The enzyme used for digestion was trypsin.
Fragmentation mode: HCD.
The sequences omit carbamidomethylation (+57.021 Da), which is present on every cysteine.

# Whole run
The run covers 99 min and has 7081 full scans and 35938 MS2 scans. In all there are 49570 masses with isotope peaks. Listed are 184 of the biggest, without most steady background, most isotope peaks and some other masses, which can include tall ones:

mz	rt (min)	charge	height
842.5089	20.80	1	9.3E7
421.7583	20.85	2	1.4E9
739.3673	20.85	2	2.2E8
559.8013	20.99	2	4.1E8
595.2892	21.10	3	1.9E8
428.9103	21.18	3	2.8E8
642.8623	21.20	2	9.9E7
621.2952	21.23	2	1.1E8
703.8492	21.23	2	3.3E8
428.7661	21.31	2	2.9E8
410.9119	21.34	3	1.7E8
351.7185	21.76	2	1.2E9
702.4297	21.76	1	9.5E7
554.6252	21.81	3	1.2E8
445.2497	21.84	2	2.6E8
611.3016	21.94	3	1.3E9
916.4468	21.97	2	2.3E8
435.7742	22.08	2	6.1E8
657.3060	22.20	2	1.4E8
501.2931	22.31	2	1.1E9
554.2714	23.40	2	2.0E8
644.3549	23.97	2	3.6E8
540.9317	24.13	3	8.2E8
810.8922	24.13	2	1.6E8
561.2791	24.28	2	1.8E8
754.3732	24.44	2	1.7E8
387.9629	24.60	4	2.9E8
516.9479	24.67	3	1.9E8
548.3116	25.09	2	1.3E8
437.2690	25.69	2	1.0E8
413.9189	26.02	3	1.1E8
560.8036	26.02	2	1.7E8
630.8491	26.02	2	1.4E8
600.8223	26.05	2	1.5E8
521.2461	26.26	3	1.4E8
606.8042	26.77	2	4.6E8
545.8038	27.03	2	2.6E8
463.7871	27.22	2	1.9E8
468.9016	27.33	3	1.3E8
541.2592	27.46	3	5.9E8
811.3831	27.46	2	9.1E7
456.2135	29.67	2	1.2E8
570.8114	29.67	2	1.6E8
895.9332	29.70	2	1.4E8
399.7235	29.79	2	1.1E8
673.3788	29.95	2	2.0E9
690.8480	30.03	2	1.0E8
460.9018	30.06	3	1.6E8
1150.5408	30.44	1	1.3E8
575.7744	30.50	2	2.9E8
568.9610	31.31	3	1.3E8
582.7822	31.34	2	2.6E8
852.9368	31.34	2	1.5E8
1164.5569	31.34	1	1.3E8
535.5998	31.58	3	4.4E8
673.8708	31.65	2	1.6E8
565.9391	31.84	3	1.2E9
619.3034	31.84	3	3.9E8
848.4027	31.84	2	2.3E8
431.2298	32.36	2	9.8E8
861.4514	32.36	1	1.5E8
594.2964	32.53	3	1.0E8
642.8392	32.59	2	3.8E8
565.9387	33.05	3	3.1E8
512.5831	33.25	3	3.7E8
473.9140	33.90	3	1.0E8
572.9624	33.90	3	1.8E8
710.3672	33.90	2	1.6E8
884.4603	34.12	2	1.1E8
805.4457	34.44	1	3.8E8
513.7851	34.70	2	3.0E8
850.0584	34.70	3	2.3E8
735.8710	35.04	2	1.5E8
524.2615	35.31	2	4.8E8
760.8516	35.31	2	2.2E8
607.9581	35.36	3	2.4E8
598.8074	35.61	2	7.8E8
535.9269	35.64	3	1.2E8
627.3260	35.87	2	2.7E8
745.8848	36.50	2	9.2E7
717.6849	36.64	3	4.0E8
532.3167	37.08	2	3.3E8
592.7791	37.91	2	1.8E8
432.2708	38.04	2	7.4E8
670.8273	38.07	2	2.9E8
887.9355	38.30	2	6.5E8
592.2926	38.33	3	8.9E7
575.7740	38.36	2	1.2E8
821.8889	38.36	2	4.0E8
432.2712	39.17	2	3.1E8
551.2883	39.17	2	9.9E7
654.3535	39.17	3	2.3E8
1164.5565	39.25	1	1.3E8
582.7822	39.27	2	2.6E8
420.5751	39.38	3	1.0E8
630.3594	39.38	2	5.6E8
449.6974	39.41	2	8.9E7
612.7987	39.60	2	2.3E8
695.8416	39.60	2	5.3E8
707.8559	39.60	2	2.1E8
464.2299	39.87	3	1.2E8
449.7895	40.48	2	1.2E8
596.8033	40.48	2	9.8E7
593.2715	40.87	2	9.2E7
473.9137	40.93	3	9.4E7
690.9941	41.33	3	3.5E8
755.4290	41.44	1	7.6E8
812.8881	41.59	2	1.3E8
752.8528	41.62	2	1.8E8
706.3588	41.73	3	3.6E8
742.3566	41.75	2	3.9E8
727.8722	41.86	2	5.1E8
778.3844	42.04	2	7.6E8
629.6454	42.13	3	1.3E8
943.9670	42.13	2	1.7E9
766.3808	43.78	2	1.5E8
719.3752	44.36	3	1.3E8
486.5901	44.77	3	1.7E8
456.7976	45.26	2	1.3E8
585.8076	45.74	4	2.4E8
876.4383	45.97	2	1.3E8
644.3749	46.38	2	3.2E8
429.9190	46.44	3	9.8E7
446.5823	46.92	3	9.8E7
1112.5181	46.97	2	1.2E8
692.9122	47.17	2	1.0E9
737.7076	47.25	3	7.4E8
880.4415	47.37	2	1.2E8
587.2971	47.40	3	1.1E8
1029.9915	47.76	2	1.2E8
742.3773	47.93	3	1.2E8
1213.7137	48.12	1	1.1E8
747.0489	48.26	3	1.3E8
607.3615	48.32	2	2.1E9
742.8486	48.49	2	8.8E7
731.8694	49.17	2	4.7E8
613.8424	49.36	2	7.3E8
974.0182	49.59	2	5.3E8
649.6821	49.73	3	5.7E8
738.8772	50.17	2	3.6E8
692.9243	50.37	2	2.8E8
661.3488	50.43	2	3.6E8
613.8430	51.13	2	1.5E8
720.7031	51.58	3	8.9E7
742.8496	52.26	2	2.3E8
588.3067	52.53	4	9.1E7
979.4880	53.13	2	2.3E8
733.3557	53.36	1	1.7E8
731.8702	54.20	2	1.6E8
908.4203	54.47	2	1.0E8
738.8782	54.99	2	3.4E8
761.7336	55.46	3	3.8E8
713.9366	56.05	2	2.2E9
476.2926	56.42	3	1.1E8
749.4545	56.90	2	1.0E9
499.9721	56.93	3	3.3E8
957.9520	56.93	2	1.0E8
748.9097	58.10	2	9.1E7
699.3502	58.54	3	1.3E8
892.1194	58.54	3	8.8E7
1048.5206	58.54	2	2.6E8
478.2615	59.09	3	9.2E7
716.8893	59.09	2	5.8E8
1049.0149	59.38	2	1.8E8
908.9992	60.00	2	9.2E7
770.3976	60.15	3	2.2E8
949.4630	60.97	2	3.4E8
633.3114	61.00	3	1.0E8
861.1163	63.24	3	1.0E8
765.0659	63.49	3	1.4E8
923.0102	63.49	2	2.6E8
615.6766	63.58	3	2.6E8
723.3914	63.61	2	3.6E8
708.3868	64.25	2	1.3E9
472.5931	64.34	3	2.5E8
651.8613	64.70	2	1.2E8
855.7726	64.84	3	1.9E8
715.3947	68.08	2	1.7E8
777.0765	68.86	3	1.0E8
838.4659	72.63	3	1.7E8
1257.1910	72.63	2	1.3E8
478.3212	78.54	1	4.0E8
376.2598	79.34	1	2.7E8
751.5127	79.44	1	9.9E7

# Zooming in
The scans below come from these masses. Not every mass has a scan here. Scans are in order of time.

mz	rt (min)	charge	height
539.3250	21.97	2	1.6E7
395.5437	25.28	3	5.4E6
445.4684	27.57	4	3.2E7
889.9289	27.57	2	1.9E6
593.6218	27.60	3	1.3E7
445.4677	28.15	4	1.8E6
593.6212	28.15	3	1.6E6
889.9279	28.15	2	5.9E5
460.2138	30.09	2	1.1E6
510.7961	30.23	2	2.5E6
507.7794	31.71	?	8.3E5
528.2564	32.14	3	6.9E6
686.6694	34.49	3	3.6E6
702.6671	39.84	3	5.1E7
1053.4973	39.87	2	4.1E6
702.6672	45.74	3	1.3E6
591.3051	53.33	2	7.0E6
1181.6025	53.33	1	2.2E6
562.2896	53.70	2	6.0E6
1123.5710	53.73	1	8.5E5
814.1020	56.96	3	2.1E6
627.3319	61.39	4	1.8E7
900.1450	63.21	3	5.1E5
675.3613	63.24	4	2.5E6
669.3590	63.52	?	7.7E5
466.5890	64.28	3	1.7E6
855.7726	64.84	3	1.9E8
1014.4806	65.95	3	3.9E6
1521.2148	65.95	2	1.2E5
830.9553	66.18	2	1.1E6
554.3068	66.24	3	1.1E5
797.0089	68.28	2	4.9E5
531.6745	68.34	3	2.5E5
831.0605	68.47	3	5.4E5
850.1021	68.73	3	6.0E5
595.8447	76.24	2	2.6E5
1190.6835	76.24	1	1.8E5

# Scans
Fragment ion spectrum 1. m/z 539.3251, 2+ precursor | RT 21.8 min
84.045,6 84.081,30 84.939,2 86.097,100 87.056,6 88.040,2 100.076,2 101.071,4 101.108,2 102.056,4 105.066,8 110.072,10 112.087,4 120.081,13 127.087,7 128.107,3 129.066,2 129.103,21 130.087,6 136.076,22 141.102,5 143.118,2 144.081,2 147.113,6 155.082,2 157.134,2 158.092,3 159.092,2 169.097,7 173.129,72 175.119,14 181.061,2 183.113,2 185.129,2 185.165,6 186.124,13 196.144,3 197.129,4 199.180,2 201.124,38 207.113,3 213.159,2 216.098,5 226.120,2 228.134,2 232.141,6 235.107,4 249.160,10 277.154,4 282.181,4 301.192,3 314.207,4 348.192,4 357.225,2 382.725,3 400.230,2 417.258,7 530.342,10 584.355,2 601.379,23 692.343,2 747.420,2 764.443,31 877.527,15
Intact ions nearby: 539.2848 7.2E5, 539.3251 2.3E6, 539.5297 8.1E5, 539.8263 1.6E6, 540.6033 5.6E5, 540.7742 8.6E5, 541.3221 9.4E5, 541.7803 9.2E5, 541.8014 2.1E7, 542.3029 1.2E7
Peak labels: none
Best hit: no peptide assigned

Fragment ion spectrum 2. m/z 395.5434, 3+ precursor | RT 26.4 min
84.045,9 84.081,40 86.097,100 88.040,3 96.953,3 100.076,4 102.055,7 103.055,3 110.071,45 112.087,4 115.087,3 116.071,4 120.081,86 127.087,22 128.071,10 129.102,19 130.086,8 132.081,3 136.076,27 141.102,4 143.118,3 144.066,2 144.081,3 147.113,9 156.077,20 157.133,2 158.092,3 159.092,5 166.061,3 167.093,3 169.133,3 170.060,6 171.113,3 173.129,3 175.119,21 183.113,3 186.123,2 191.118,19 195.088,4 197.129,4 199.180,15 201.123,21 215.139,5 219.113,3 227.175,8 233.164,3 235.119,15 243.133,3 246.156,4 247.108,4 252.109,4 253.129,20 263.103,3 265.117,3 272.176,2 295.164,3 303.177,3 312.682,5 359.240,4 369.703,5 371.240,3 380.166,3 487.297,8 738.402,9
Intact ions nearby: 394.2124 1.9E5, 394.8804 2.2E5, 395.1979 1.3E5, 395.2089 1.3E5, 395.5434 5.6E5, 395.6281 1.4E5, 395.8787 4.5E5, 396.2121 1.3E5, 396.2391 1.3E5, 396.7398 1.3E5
Peak labels: imm(L/I) 86.097, imm(F) 120.081, imm(H) 110.071, y1 175.119, a2 191.118, imm(Q-NH3) 84.045, y7 738.402, y4 487.297, y5++ 312.682, y7++ 369.703, int GH 195.088, y2 246.156, int GGH 252.109, y3 359.240, imm(R-NH3) 112.087, imm(D) 88.040, int FD 263.103, y1-NH3 158.092, b2 219.113, int GGHQ 380.166, int LG-CO 143.118, int LG 171.113, int GH-CO 167.093
Best hit: AFDLGGHQIAR (prob. 0.99)

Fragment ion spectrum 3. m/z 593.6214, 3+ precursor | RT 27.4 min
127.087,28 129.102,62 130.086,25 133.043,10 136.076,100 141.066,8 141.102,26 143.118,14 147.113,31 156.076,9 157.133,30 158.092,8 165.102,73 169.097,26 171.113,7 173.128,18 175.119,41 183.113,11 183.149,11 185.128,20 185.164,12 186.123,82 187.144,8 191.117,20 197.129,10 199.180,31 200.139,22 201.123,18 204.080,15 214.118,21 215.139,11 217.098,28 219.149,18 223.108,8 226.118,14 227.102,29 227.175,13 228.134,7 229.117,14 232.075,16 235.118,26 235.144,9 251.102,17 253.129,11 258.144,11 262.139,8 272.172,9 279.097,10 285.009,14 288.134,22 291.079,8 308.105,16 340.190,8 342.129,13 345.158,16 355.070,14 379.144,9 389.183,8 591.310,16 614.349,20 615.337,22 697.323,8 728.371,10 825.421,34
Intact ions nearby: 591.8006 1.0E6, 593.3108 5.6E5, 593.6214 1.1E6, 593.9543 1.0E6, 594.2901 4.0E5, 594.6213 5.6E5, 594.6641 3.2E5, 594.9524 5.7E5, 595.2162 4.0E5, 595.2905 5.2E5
Peak labels: imm(Y) 136.076, y1-H2O 129.102, y7 825.421, y1 147.113, y1-NH3 130.086, b2 308.105, y5 591.310, y6 728.371, imm(C(cam)) 133.043, b3 379.144, y2 262.139
Best hit: FCALIDYAPHSNKDK (prob. 0.99)

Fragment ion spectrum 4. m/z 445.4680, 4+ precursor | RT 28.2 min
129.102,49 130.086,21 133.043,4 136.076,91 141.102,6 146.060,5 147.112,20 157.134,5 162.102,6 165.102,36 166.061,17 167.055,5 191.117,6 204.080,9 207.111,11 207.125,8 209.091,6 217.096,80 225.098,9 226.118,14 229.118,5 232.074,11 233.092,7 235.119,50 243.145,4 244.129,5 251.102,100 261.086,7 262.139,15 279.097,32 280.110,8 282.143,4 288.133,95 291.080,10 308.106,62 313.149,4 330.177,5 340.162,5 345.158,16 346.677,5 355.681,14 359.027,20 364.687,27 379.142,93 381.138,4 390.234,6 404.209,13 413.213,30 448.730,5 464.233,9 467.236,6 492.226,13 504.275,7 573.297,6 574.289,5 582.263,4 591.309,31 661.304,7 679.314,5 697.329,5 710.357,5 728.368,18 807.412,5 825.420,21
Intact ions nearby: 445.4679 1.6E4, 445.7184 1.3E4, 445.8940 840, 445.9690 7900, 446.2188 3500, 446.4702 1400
The same neutral mass as scan 3, at another charge. Recurring here: that scan's b2, b3, y1, y2, y5, y6 and y7.
Peak labels: int DY-CO 251.102, b3 379.142, imm(Y) 136.076, b2 308.106, int PH 235.119, y1-H2O 129.102, int DY 279.097, y5 591.309, y7++ 413.213, y6++ 364.687, y7 825.420, y1-NH3 130.086, y1 147.112, y6 728.368, int CAL 345.158, y2 262.139, y6-H2O++ 355.681, y7-H2O++ 404.209, b4 492.226, int CA 232.074, a4 464.233, int CA-CO 204.080, int HS 225.098, int PH-CO 207.125, a2 280.110, y4 504.275, int HSNK 467.236, y5-H2O 573.297, y3 390.234, y8++ 448.730, y6-H2O 710.357, y2-H2O 244.129, int SNK 330.177, int ID 229.118, int PHSNKD 679.314, y7-H2O 807.412, imm(C(cam)) 133.043, int NK 243.145
Best hit: FCALIDYAPHSNKDK (prob. 0.99)

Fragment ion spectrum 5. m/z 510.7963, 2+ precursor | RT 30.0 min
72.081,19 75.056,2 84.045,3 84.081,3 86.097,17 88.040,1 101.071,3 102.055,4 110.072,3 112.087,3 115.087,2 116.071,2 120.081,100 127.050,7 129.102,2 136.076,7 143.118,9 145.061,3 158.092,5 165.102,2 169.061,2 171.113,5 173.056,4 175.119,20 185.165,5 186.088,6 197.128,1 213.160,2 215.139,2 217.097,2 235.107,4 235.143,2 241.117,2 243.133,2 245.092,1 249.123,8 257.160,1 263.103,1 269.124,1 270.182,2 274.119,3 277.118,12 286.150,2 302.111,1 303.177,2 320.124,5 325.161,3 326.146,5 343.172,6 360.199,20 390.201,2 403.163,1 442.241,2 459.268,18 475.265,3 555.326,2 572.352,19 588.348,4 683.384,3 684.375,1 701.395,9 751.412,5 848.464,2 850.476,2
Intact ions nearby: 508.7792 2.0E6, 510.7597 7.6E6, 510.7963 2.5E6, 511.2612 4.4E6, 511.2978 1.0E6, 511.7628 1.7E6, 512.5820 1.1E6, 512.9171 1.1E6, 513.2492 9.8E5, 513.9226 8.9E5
Peak labels: y1 175.119, imm(V) 72.081, imm(L/I) 86.097, a2 143.118, imm(Y) 136.076, b2 171.113, y6 751.412, y1-NH3 158.092, y5 588.348, imm(R-NH3) 112.087, y4 475.265, y7 850.476, b3 270.182, y2-NH3 257.160
Best hit: GIVYLSNVR (prob. 0.99)
Probable second peptide in the scan: GDFELVGQR [z=2] - b2 173.056, y2 303.177, b3 320.124, y3 360.199, y4 459.268, y5 572.352, y6 701.395, y7 848.464

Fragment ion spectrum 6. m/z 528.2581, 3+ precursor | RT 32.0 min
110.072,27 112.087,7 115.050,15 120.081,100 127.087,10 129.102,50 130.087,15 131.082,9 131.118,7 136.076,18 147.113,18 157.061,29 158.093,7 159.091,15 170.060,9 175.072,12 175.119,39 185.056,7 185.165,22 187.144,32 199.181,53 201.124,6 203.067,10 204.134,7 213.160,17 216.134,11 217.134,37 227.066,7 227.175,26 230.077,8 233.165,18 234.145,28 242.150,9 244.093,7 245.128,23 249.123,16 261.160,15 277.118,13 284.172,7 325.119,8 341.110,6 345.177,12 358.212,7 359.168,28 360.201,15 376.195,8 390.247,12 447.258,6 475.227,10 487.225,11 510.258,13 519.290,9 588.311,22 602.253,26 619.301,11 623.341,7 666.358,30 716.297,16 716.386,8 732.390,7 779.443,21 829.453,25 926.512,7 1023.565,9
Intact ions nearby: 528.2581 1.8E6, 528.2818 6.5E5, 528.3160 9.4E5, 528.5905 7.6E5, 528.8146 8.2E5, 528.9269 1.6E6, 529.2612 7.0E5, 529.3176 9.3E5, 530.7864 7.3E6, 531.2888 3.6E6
Peak labels: imm(F) 120.081, y1 175.119, y5 666.358, y6 779.443, a2 175.072, y3 390.247, int ESK 345.177, b2 203.067, y4 519.290, y8 1023.565, y7 926.512, b2-H2O 185.056, y1-NH3 158.093, imm(R-NH3) 112.087, int PFI 358.212
Best hit: SDQDNPFIFESKR (prob. 0.90)

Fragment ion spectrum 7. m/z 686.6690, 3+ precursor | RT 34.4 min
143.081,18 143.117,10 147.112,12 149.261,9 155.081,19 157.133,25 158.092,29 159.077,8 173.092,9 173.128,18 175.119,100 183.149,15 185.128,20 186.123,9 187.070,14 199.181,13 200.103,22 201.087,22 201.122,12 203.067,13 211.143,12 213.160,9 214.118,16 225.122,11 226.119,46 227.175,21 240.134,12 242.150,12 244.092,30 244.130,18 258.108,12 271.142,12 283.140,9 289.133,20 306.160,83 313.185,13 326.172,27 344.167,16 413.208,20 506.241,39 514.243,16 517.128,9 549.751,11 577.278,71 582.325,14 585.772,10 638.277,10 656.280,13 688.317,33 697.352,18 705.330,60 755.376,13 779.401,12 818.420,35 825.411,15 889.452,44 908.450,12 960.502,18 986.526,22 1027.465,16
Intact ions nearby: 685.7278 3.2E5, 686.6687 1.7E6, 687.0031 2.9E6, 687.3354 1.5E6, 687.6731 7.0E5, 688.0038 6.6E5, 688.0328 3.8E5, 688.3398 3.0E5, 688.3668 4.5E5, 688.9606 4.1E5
Peak labels: y1 175.119, y2 306.160, y5 577.278, y6 705.330, b5-H2O++ 226.119, y8 889.452, y4 506.241, y7 818.420, y6-NH3 688.317, b3 244.092, y1-NH3 158.092, int PLD 326.172, int AI-CO 157.133, int QA 200.103, int AE 201.087, int AI 185.128, y2-NH3 289.133, b8++ 413.208, int AA 143.081, int DK 244.130, b7 697.352, y9 960.502, b10++ 514.243, y6-H2O++ 344.167, b10 1027.465, int AAA 214.118, b8 825.411, int PL-CO 183.149, b6 582.325, int DA 187.070, int SD 203.067, int AIQ 313.185, int QAA 271.142, int PL 211.143, int IQ 242.150, int DAA 258.108, b11++ 549.751, int AE-CO 173.092, int DA-CO 159.077
Best hit: AGDKPLDQSDAAAIQAAEMR (prob. 0.99)

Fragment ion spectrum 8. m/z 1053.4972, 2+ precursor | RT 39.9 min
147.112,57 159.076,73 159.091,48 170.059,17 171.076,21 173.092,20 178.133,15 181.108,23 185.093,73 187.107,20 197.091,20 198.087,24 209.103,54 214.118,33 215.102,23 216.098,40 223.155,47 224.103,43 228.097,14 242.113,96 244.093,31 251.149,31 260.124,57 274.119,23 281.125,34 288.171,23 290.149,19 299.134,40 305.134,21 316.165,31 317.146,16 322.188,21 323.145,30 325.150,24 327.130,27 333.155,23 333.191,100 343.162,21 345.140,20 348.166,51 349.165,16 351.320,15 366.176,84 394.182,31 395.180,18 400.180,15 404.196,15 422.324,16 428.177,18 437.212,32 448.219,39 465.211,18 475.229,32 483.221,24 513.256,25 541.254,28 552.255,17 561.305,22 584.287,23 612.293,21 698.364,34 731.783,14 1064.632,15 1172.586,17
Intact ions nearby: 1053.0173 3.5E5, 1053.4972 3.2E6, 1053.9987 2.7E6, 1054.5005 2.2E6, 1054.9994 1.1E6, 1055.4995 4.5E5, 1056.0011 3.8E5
Peak labels: y2 333.191, b3-H2O 242.113, int HID 366.176, b2 159.076, b3 260.124, y1 147.112, imm(W) 159.091, b4-H2O 299.134, y3 448.219, y5 698.364, int AHID 437.212, y2-NH3 316.165, int ANAH 394.182, int NAH 323.145, int TNE-H2O 327.130, int FAN 333.155, y4 561.305, int AHI 322.188, int TNE 345.140, int AAF 290.149, int HIDW 552.255, y10 1172.586, b4 317.146, int AFAN 404.196, b5-H2O 400.180
Best hit: SATGTTNETAAFANAHIDWK (prob. 0.90)

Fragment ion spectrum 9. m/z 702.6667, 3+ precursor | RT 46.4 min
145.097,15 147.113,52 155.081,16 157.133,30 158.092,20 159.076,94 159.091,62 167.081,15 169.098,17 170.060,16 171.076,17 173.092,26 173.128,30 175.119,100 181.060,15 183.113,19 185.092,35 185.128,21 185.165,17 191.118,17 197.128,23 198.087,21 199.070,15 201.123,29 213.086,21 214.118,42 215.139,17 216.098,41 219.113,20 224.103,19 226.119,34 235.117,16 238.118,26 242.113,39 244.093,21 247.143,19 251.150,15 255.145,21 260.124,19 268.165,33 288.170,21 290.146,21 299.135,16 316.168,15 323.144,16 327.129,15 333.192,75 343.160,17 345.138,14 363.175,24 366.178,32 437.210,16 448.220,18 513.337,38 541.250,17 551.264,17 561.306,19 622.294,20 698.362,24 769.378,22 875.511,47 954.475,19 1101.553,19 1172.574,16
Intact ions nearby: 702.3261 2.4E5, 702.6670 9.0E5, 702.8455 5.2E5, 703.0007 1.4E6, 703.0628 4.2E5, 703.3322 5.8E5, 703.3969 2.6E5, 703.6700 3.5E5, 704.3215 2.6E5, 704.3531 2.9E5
Same neutral mass as scan 8, at another charge, but 6 min later. The peaks in common include scan 8's b2, b3, y1, y2, y3, y4, y5 and y10.
Peak labels: b2 159.076, y2 333.192, imm(W) 159.091, y1 147.113, y3-NH3++ 216.098, b3-H2O 242.113, int HID 366.178, y5 698.362, y4 561.306, y8 954.475, b3 260.124, y9 1101.553, y3 448.220, b4-H2O 299.135, y10 1172.574, int NAH 323.144, y2-NH3 316.168, int TNE-H2O 327.129, int TNE 345.138
Best hit: SATGTTNETAAFANAHIDWK (prob. 0.99)

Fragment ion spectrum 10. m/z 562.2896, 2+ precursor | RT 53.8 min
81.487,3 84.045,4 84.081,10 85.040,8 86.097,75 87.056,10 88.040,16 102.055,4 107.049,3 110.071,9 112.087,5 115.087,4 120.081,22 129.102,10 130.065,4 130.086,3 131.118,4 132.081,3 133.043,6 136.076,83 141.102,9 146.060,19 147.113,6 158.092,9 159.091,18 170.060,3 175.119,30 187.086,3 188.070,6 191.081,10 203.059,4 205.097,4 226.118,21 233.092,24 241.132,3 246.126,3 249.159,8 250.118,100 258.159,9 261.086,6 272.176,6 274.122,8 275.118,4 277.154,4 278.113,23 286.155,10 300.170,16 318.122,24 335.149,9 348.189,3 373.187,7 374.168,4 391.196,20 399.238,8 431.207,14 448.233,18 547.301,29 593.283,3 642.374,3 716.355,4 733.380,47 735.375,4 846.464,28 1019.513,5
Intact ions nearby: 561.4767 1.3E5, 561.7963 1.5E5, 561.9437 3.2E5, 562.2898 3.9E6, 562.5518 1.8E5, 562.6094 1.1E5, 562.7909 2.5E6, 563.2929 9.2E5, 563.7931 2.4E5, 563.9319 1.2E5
Peak labels: a2 250.118, imm(Y) 136.076, imm(L/I) 86.097, y5 733.380, y1 175.119, y4 547.301, y6 846.464, y2-NH3 318.122, b2 278.113, b3 391.196, y3 448.233, imm(W) 159.091, int LW 300.170, y3-NH3 431.207, a1 87.056, int WV 286.155, y1-NH3 158.092, int WV-CO 258.159, y2 335.149, int LC 274.122, int LWV 399.238, int YL-CO 249.159, b3-H2O 373.187, b2-NH3 261.086, int LW-CO 272.176, imm(C(cam)) 133.043, imm(R-NH3) 112.087, b3-NH3 374.168, y5-NH3 716.355, int YL 277.154, int LC-CO 246.126
Best hit: NYLWVLCR (prob. 0.99)

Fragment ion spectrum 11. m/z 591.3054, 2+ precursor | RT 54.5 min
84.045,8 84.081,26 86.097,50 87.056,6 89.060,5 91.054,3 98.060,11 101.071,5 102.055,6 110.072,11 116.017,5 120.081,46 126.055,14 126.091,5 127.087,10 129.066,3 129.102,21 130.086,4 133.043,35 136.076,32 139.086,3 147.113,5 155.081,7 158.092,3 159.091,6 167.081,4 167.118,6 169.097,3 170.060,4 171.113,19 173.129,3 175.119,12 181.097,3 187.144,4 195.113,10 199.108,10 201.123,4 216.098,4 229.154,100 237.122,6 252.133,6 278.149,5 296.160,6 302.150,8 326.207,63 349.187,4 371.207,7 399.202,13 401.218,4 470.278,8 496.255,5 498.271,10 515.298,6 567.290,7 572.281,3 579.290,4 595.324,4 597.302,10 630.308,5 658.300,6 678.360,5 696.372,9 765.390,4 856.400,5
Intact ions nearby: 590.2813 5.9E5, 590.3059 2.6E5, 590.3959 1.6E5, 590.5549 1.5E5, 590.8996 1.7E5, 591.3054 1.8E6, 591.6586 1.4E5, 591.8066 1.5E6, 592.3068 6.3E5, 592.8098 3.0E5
Peak labels: y2 229.154, y3 326.207, imm(L/I) 86.097, imm(F) 120.081, imm(C(cam)) 133.043, a2 171.113, int PPGF 399.202, int PPGFV 498.271, b6 597.302, int PP 195.113, int PG-CO 127.087, b2 199.108, b7 696.372, int PGF 302.150, int PG 155.081, int PPG 252.133, b3 296.160, int PPGFVC 658.300, int PP-CO 167.118, b3-H2O 278.149, b7-H2O 678.360, b8 856.400, int PPPGF 496.255, int PPPG 349.187, int PPPGFV 595.324, int PGFV 401.218, b6-H2O 579.290, b2-H2O 181.097
Best hit: TPPPGFVCPPL (prob. 0.99)

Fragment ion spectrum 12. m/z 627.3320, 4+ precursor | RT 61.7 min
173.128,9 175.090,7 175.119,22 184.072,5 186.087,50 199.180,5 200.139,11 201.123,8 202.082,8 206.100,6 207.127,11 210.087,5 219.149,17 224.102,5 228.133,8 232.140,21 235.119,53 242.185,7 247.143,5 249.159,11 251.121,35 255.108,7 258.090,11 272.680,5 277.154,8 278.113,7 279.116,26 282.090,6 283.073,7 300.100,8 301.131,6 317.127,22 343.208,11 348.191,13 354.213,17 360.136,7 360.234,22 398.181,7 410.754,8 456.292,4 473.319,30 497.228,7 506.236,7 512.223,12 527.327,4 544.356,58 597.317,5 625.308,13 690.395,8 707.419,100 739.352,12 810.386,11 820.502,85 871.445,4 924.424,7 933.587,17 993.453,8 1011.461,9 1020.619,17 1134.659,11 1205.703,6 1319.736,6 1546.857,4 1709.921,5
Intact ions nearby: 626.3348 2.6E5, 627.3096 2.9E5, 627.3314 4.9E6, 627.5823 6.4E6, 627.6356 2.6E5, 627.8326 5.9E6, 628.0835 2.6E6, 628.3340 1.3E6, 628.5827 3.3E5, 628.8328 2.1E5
Peak labels: y6 707.419, y7 820.502, y5 544.356, int PH 235.119, b2 186.087, int MF-CO 251.121, y4 473.319, int MF 279.116, b3 317.127, y3 360.234, y1 175.119, y2 232.140, y8 933.587, y9 1020.619, int FV-CO 219.149, y6++ 354.213, int PHYNL 625.308, int IYA 348.191, int PHYNLN 739.352, int PHYN 512.223, int NL-CO 200.139, y3-NH3 343.208, y10 1134.659, int IY-CO 249.159, int SI-CO 173.128, int NS 202.082, b3-NH3 300.100, int NL 228.133, int IY 277.154, y6-NH3 690.395, y7++ 410.754, int SI 201.123, int PHY 398.181, int YN 278.113, int LK 242.185, y11 1205.703, int HY 301.131, y12 1319.736, int NS-H2O 184.072, int FV 247.143, y15 1709.921, y5++ 272.680, y4-NH3 456.292, y14 1546.857, y5-NH3 527.327
Best hit: NAMFVPHYNLNANSIIYALKGR (prob. 0.50); else NAMFVPHYNLNANSILYALKGR (prob. 0.50)
These differ only by I and L, which have the same mass.

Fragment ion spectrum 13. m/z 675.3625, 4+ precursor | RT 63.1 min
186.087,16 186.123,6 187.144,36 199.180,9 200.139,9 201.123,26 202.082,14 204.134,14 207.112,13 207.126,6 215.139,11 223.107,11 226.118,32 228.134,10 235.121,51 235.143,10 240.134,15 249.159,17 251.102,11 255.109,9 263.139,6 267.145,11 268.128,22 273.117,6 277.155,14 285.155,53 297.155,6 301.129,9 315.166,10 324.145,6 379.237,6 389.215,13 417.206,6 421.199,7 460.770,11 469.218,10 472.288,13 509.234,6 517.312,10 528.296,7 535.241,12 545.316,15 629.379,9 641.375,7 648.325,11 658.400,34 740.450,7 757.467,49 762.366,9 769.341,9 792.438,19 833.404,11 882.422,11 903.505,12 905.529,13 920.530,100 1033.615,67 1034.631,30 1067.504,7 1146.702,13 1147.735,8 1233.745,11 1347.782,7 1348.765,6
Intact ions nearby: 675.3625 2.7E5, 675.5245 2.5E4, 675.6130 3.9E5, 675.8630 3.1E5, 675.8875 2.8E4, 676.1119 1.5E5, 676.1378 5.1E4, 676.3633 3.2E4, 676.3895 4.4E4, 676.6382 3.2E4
Peak labels: y8 920.530, y9 1033.615, b3 285.155, int PH 235.121, y7 757.467, y6 658.400, int SL 201.123, b3-NH3 268.128, int IY-CO 249.159, int NA 186.087, y5 545.316, y2 204.134, int IY 277.155, int NS 202.082, y4 389.215, y10 1146.702, int PHWN 535.241, y8-NH3 903.505, b3-H2O 267.145, int PHWNI 648.325, y8++ 460.770, b15++ 833.404, y11 1233.745, y3-NH3 315.166, int NI 228.134, int YAPH 469.218, y9++ 517.312, int YV-CO 235.143, int ANS-H2O 255.109, int NI-CO 200.139, int PHWNIN 762.366, int WN 301.129, y12 1347.782, y6-NH3 641.375, y7-NH3 740.450, int PHW 421.199, y2-H2O 186.123, y7++ 379.237, int PH-CO 207.126, int HW 324.145, int YV 263.139, int ANS 273.117
Best hit: NGIYAPHWNINANSLLYVIRGQGK (prob. 0.90)

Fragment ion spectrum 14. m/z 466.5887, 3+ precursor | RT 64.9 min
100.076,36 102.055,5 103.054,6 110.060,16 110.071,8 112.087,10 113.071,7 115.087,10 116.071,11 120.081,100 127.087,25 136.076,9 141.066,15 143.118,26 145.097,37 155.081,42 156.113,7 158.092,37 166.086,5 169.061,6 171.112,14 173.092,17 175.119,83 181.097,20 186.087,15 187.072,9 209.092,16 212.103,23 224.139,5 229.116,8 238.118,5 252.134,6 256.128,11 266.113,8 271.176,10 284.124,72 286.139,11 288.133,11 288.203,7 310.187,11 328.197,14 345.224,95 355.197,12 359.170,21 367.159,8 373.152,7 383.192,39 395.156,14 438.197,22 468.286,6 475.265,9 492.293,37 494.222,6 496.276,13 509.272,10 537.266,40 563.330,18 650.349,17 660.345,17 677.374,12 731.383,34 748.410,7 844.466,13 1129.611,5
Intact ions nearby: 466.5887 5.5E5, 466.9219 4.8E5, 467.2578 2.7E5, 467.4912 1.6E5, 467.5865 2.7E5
Peak labels: imm(F) 120.081, y3 345.224, y1 175.119, b2-H2O 155.081, b6 537.266, y1-NH3 158.092, y4 492.293, a2 145.097, y7-NH3 731.383, int GL-CO 143.118, b5 438.197, y5 563.330, y6-NH3 660.345, b7 650.349, b2 173.092, int GE(-18.01)-CO 141.066, int AN 186.087, y3-NH3 328.197, int GL 171.112, y8-NH3 844.466, y6 677.374, int TPG 256.128, y2-NH3 271.176, a6 509.272, imm(R-NH3) 112.087, y4-NH3 475.265, int TPGE(-18.01) 367.159, int PGE(-18.01) 266.113, y2 288.203, y7 748.410, int GE(-18.01) 169.061, b3-H2O 252.134, int TPG-H2O 238.118
Best hit: ATPGE(-18.01)VLANAFGLR (prob. 0.70); else AT(-18.01)PGEVLANAFGLR (prob. 0.20)
Too few site-determining ions to place the modification firmly.

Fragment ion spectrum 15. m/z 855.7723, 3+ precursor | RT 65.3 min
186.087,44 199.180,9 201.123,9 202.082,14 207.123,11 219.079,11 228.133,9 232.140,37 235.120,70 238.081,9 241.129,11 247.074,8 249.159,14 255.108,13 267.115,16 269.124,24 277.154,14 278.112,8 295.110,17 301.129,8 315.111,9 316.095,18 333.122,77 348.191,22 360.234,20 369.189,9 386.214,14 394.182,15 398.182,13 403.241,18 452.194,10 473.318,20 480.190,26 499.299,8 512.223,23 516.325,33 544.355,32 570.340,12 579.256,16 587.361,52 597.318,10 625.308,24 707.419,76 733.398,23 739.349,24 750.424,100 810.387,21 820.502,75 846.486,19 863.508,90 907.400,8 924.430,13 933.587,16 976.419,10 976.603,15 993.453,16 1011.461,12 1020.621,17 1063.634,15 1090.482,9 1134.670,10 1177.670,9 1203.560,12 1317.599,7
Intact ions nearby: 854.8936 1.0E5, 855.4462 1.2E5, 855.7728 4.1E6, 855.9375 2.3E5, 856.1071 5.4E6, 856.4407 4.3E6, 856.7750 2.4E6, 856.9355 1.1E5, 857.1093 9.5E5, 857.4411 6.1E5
Peak labels: none
Best hit: no confident match

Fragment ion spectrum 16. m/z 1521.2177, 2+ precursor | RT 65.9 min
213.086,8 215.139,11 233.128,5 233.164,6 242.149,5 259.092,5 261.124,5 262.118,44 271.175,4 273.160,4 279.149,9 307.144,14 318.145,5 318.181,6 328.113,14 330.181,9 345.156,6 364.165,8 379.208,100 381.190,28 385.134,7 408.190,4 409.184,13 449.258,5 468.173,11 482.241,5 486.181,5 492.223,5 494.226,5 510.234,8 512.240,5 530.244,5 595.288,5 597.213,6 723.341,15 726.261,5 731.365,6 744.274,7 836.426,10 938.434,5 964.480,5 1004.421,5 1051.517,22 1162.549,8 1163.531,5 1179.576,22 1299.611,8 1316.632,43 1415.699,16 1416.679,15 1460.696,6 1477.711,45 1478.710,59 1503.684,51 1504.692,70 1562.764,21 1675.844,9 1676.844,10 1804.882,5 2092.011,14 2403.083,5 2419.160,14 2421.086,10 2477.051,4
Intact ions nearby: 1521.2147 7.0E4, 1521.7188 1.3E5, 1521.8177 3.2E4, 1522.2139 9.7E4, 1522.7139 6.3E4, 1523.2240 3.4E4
Peak labels: y3 379.208, b3 262.118, y11 1316.632, a4 381.190, y9 1051.517, y10 1179.576, y13 1562.764, y12 1415.699, y6 723.341, int PDD 328.113, y18 2092.011, b4 409.184, int IT 215.139, y7 836.426, y14 isotope 1676.844, y14 1675.844, y10-NH3 1162.549, int PD 213.086, y11-NH3 1299.611, int PDDG 385.134, int GFI 318.181, y15 1804.882, y5 595.288, int QI 242.149, int EE 259.092, int PDDGT 486.181, y8 964.480, y4 494.226
Best hit: GFGFITPDDGTEELFVHQSQIQTDGFR (prob. 0.90); else GFGFTIPDDGTEELFVHQSQIQTDGFR (prob. 0.05)
The order of two neighbouring residues is in doubt.

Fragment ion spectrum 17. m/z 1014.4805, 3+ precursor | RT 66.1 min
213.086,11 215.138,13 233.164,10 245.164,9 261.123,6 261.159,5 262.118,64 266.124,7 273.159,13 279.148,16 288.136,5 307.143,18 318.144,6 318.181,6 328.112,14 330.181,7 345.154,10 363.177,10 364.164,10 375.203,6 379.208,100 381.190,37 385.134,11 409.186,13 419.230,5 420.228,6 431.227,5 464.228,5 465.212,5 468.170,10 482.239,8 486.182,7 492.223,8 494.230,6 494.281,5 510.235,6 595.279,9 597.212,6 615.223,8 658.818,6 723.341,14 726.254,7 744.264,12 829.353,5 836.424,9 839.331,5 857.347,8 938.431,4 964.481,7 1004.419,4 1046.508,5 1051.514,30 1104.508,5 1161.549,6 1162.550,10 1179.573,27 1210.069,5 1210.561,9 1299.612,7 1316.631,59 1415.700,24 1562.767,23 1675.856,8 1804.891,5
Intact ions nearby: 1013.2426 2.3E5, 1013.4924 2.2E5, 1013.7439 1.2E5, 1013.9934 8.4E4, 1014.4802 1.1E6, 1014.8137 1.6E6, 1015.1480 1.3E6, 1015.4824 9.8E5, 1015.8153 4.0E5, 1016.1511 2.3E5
Same neutral mass as scan 16, in a different charge state and at about the same time. Recurring here: scan 16's y8, y9, y10, y11, y12, y13, y14 and y15.
Peak labels: y3 379.208, b3 262.118, y11 1316.631, a4 381.190, y9 1051.514, y10 1179.573, y12 1415.700, y13 1562.767, int PDD 328.112, y6 723.341, int IT 215.138, b4 409.186, int PD 213.086, int PDDG 385.134, int FI-CO 233.164, y10-NH3 1162.550, y5 595.279, y7 836.424, y21++ isotope 1210.561, y14 1675.856, int PDDGTE 615.223, int HQ 266.124, y11-NH3 1299.612, int PDDGT 486.182, y8 964.481, y4 494.230, y11++ 658.818, int GFI 318.181, y18++ 1046.508, y15 1804.891, y21++ 1210.069, int FI 261.159, int GFIT 419.230
Best hit: GFGFITPDDGTEELFVHQSQIQTDGFR (prob. 0.95)

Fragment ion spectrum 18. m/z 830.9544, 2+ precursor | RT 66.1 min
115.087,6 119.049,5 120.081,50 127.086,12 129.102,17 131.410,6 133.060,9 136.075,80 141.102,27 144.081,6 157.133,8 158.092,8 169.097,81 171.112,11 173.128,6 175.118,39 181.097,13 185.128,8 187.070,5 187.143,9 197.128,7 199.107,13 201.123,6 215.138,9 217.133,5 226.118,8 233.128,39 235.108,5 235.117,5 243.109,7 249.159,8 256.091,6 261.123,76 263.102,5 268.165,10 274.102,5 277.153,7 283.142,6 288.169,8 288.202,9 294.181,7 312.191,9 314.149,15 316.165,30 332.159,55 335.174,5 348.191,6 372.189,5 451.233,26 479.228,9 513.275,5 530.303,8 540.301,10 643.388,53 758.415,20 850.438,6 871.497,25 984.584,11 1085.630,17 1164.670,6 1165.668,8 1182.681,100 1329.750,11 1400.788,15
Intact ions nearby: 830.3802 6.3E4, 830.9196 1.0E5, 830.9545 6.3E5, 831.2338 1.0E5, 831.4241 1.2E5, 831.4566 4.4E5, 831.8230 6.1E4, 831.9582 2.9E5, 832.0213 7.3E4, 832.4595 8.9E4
Peak labels: y10 1182.681, int PA 169.097, imm(Y) 136.075, b2 261.123, b3 332.159, y5 643.388, imm(F) 120.081, y1 175.118, a2 233.128, int PAF 316.165, int PA-CO 141.102, a4 451.233, y7 871.497, y6 758.415, y9 1085.630, b3-H2O 314.149, y12 1400.788, int PT 199.107, int PT-H2O 181.097, y8 984.584, y11 1329.750, int PT-CO 171.112, int PTILD 540.301, b4 479.228, int TI 215.138, y2 288.202, int PTI 312.191, int TI-CO 187.143, y1-NH3 158.092, y10-H2O isotope 1165.668, y4 530.303, int PTI-H2O 294.181, b2-H2O 243.109, int TI-H2O 197.128, y10-H2O 1164.670, y4-NH3 513.275
Best hit: YPAFPTILDINQIR (prob. 0.99)

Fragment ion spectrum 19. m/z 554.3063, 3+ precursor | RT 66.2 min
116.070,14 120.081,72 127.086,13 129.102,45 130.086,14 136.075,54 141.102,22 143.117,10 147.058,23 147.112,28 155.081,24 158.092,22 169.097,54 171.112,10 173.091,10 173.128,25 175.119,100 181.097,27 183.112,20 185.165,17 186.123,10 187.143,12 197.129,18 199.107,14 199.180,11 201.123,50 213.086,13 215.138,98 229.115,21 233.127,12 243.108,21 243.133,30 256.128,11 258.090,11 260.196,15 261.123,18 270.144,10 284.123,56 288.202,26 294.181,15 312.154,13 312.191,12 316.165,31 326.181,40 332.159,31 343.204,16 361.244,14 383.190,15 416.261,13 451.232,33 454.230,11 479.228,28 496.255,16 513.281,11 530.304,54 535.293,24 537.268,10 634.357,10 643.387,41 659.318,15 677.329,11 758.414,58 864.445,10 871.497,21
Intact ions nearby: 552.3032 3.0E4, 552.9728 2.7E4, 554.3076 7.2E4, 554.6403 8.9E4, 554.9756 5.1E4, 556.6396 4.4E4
The same neutral mass as scan 18, at another charge and at about the same time. Shared peaks include that scan's b3, b4, y1, y2, y4, y5, y6 and y7.
Peak labels: y1 175.119, imm(F) 120.081, y6 758.414, y4 530.304, imm(Y) 136.075, y5 643.387, a4 451.232, b3 332.159, int PAF 316.165, b4 479.228, y2 288.202, y1-NH3 158.092, y7 871.497, b2 261.123, int PTI-H2O 294.181, b6-H2O 659.318, y3 416.261, int PTI 312.191, a2 233.127, b6 677.329, y4-NH3 513.281
Best hit: YPAFPTILDINQIR (prob. 0.99)

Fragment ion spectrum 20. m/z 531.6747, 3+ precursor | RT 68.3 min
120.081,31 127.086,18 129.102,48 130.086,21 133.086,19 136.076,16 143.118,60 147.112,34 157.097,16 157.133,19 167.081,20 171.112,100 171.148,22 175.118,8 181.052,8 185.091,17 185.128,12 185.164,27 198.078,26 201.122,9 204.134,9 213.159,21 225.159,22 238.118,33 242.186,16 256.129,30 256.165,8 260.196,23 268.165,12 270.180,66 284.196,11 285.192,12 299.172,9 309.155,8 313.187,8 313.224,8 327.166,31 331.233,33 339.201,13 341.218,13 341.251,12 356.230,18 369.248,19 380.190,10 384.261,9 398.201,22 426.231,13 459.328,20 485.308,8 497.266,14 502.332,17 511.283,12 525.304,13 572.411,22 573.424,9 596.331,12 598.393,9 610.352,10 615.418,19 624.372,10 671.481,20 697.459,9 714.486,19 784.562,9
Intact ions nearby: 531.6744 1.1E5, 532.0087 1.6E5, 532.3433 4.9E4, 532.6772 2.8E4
Peak labels: b2 171.112, b3 270.180, a2 143.118, y1-H2O 129.102, y1 147.112, y3 331.233, int PSA-H2O 238.118, int PSAA 327.166, int PSA 256.129, y2 260.196, int PSAAA 398.201, y1-NH3 130.086, y6 714.486, y5 615.418, b4 369.248, int IK(+43.01)A 356.230, y4 502.332, a3 242.186, int PSAAAL 511.283, int ALV 284.196, b7 624.372, y5-NH3 598.393, y6-NH3 697.459, int VIK(+43.01) 384.261, int AAL 256.165, y3-H2O 313.224, y4-NH3 485.308
Best hit: VAVVPSAAALVIK(+43.01)ALK (prob. 0.90)

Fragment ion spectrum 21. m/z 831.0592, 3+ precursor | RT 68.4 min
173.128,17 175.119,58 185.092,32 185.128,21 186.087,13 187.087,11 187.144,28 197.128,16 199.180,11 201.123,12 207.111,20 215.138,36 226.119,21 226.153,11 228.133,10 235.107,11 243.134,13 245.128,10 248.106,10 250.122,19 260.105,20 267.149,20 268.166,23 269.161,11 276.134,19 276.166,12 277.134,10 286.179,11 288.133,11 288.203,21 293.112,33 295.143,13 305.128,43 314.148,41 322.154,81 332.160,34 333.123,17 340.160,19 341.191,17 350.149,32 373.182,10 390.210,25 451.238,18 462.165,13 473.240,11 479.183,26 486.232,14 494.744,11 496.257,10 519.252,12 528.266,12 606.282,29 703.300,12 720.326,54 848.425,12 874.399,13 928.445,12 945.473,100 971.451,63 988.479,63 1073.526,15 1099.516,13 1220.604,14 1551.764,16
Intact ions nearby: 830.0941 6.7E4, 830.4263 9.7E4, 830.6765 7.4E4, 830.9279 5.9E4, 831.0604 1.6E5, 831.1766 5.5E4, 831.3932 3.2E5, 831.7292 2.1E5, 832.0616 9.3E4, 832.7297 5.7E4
Peak labels: none
Best hit: unidentified

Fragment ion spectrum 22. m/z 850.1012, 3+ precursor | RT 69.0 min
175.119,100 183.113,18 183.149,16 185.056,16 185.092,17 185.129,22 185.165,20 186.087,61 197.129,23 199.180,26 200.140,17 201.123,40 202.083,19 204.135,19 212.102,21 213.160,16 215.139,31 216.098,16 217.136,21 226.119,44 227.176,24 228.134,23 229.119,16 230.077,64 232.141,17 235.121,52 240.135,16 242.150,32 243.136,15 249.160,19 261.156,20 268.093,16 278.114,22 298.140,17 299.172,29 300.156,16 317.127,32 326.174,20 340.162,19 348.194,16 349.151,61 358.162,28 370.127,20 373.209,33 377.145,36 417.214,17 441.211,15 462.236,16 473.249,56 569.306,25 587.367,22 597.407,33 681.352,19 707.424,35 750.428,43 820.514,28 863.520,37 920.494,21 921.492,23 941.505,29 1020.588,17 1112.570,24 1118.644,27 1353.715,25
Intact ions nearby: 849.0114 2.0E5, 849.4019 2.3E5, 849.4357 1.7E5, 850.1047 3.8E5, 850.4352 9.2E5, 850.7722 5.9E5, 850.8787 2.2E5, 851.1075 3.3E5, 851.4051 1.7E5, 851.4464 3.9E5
Peak labels: b3 230.077, a4 349.151, b4 377.145, y3 373.209, y4-H2O++ 242.150, y8 941.505, y13 1353.715, y10 1112.570, a3 202.083
Best hit: DGGFMILANYIGALGNPQNTKPEK (prob. 0.90)

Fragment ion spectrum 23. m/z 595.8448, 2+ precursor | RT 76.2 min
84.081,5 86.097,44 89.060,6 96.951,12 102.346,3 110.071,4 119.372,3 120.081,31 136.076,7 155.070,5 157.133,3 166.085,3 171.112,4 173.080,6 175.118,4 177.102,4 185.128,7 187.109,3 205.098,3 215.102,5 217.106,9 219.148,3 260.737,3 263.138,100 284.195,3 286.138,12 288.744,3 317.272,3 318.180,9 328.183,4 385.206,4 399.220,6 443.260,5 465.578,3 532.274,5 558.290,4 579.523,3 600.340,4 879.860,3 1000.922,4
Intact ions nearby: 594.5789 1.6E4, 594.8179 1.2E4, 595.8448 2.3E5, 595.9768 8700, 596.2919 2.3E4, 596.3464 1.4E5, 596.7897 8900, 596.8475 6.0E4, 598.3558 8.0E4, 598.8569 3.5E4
Peak labels: y2 263.138, imm(L/I) 86.097, imm(F) 120.081, int DVA 286.138, b3 318.180, int AL 185.128, int DVAL 399.220, b5 532.274, int VD 215.102, int VDVA 385.206, b2 171.112, int GF-CO 177.102, int VAL 284.195, int GF 205.098, int AL-CO 157.133, y1 166.085, int VD-CO 187.109
Best hit: LGFVDVALIPF (prob. 0.98)

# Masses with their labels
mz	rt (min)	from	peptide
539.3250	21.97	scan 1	unlabelled
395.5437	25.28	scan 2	AFDLGGHQIAR
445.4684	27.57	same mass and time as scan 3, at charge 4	FCALIDYAPHSNKDK
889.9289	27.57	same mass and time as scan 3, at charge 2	FCALIDYAPHSNKDK
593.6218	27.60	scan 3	FCALIDYAPHSNKDK
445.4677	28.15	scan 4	FCALIDYAPHSNKDK
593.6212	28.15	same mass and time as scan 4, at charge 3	FCALIDYAPHSNKDK
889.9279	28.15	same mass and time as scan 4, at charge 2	FCALIDYAPHSNKDK
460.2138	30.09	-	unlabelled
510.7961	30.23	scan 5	GIVYLSNVR
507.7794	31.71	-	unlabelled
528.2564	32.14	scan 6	SDQDNPFIFESKR
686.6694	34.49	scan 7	AGDKPLDQSDAAAIQAAEMR
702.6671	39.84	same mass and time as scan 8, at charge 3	SATGTTNETAAFANAHIDWK
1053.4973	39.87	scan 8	SATGTTNETAAFANAHIDWK
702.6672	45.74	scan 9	SATGTTNETAAFANAHIDWK
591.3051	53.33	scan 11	TPPPGFVCPPL
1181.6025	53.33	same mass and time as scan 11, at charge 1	TPPPGFVCPPL
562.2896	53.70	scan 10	NYLWVLCR
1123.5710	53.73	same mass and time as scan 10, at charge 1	NYLWVLCR
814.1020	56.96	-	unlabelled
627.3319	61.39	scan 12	NAMFVPHYNLNANSIIYALKGR (I or L uncertain)
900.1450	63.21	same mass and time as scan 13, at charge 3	NGIYAPHWNINANSLLYVIRGQGK
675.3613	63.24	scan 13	NGIYAPHWNINANSLLYVIRGQGK
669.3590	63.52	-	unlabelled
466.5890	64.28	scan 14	ATPGE(-18.01)VLANAFGLR (site uncertain)
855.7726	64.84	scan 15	unlabelled
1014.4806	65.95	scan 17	GFGFITPDDGTEELFVHQSQIQTDGFR
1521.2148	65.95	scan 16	GFGFITPDDGTEELFVHQSQIQTDGFR
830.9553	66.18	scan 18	YPAFPTILDINQIR
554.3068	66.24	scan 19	YPAFPTILDINQIR
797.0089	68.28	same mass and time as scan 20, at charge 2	VAVVPSAAALVIK(+43.01)ALK
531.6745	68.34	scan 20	VAVVPSAAALVIK(+43.01)ALK
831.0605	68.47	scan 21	unlabelled
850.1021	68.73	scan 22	DGGFMILANYIGALGNPQNTKPEK
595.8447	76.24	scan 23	LGFVDVALIPF
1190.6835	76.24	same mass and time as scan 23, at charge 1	LGFVDVALIPF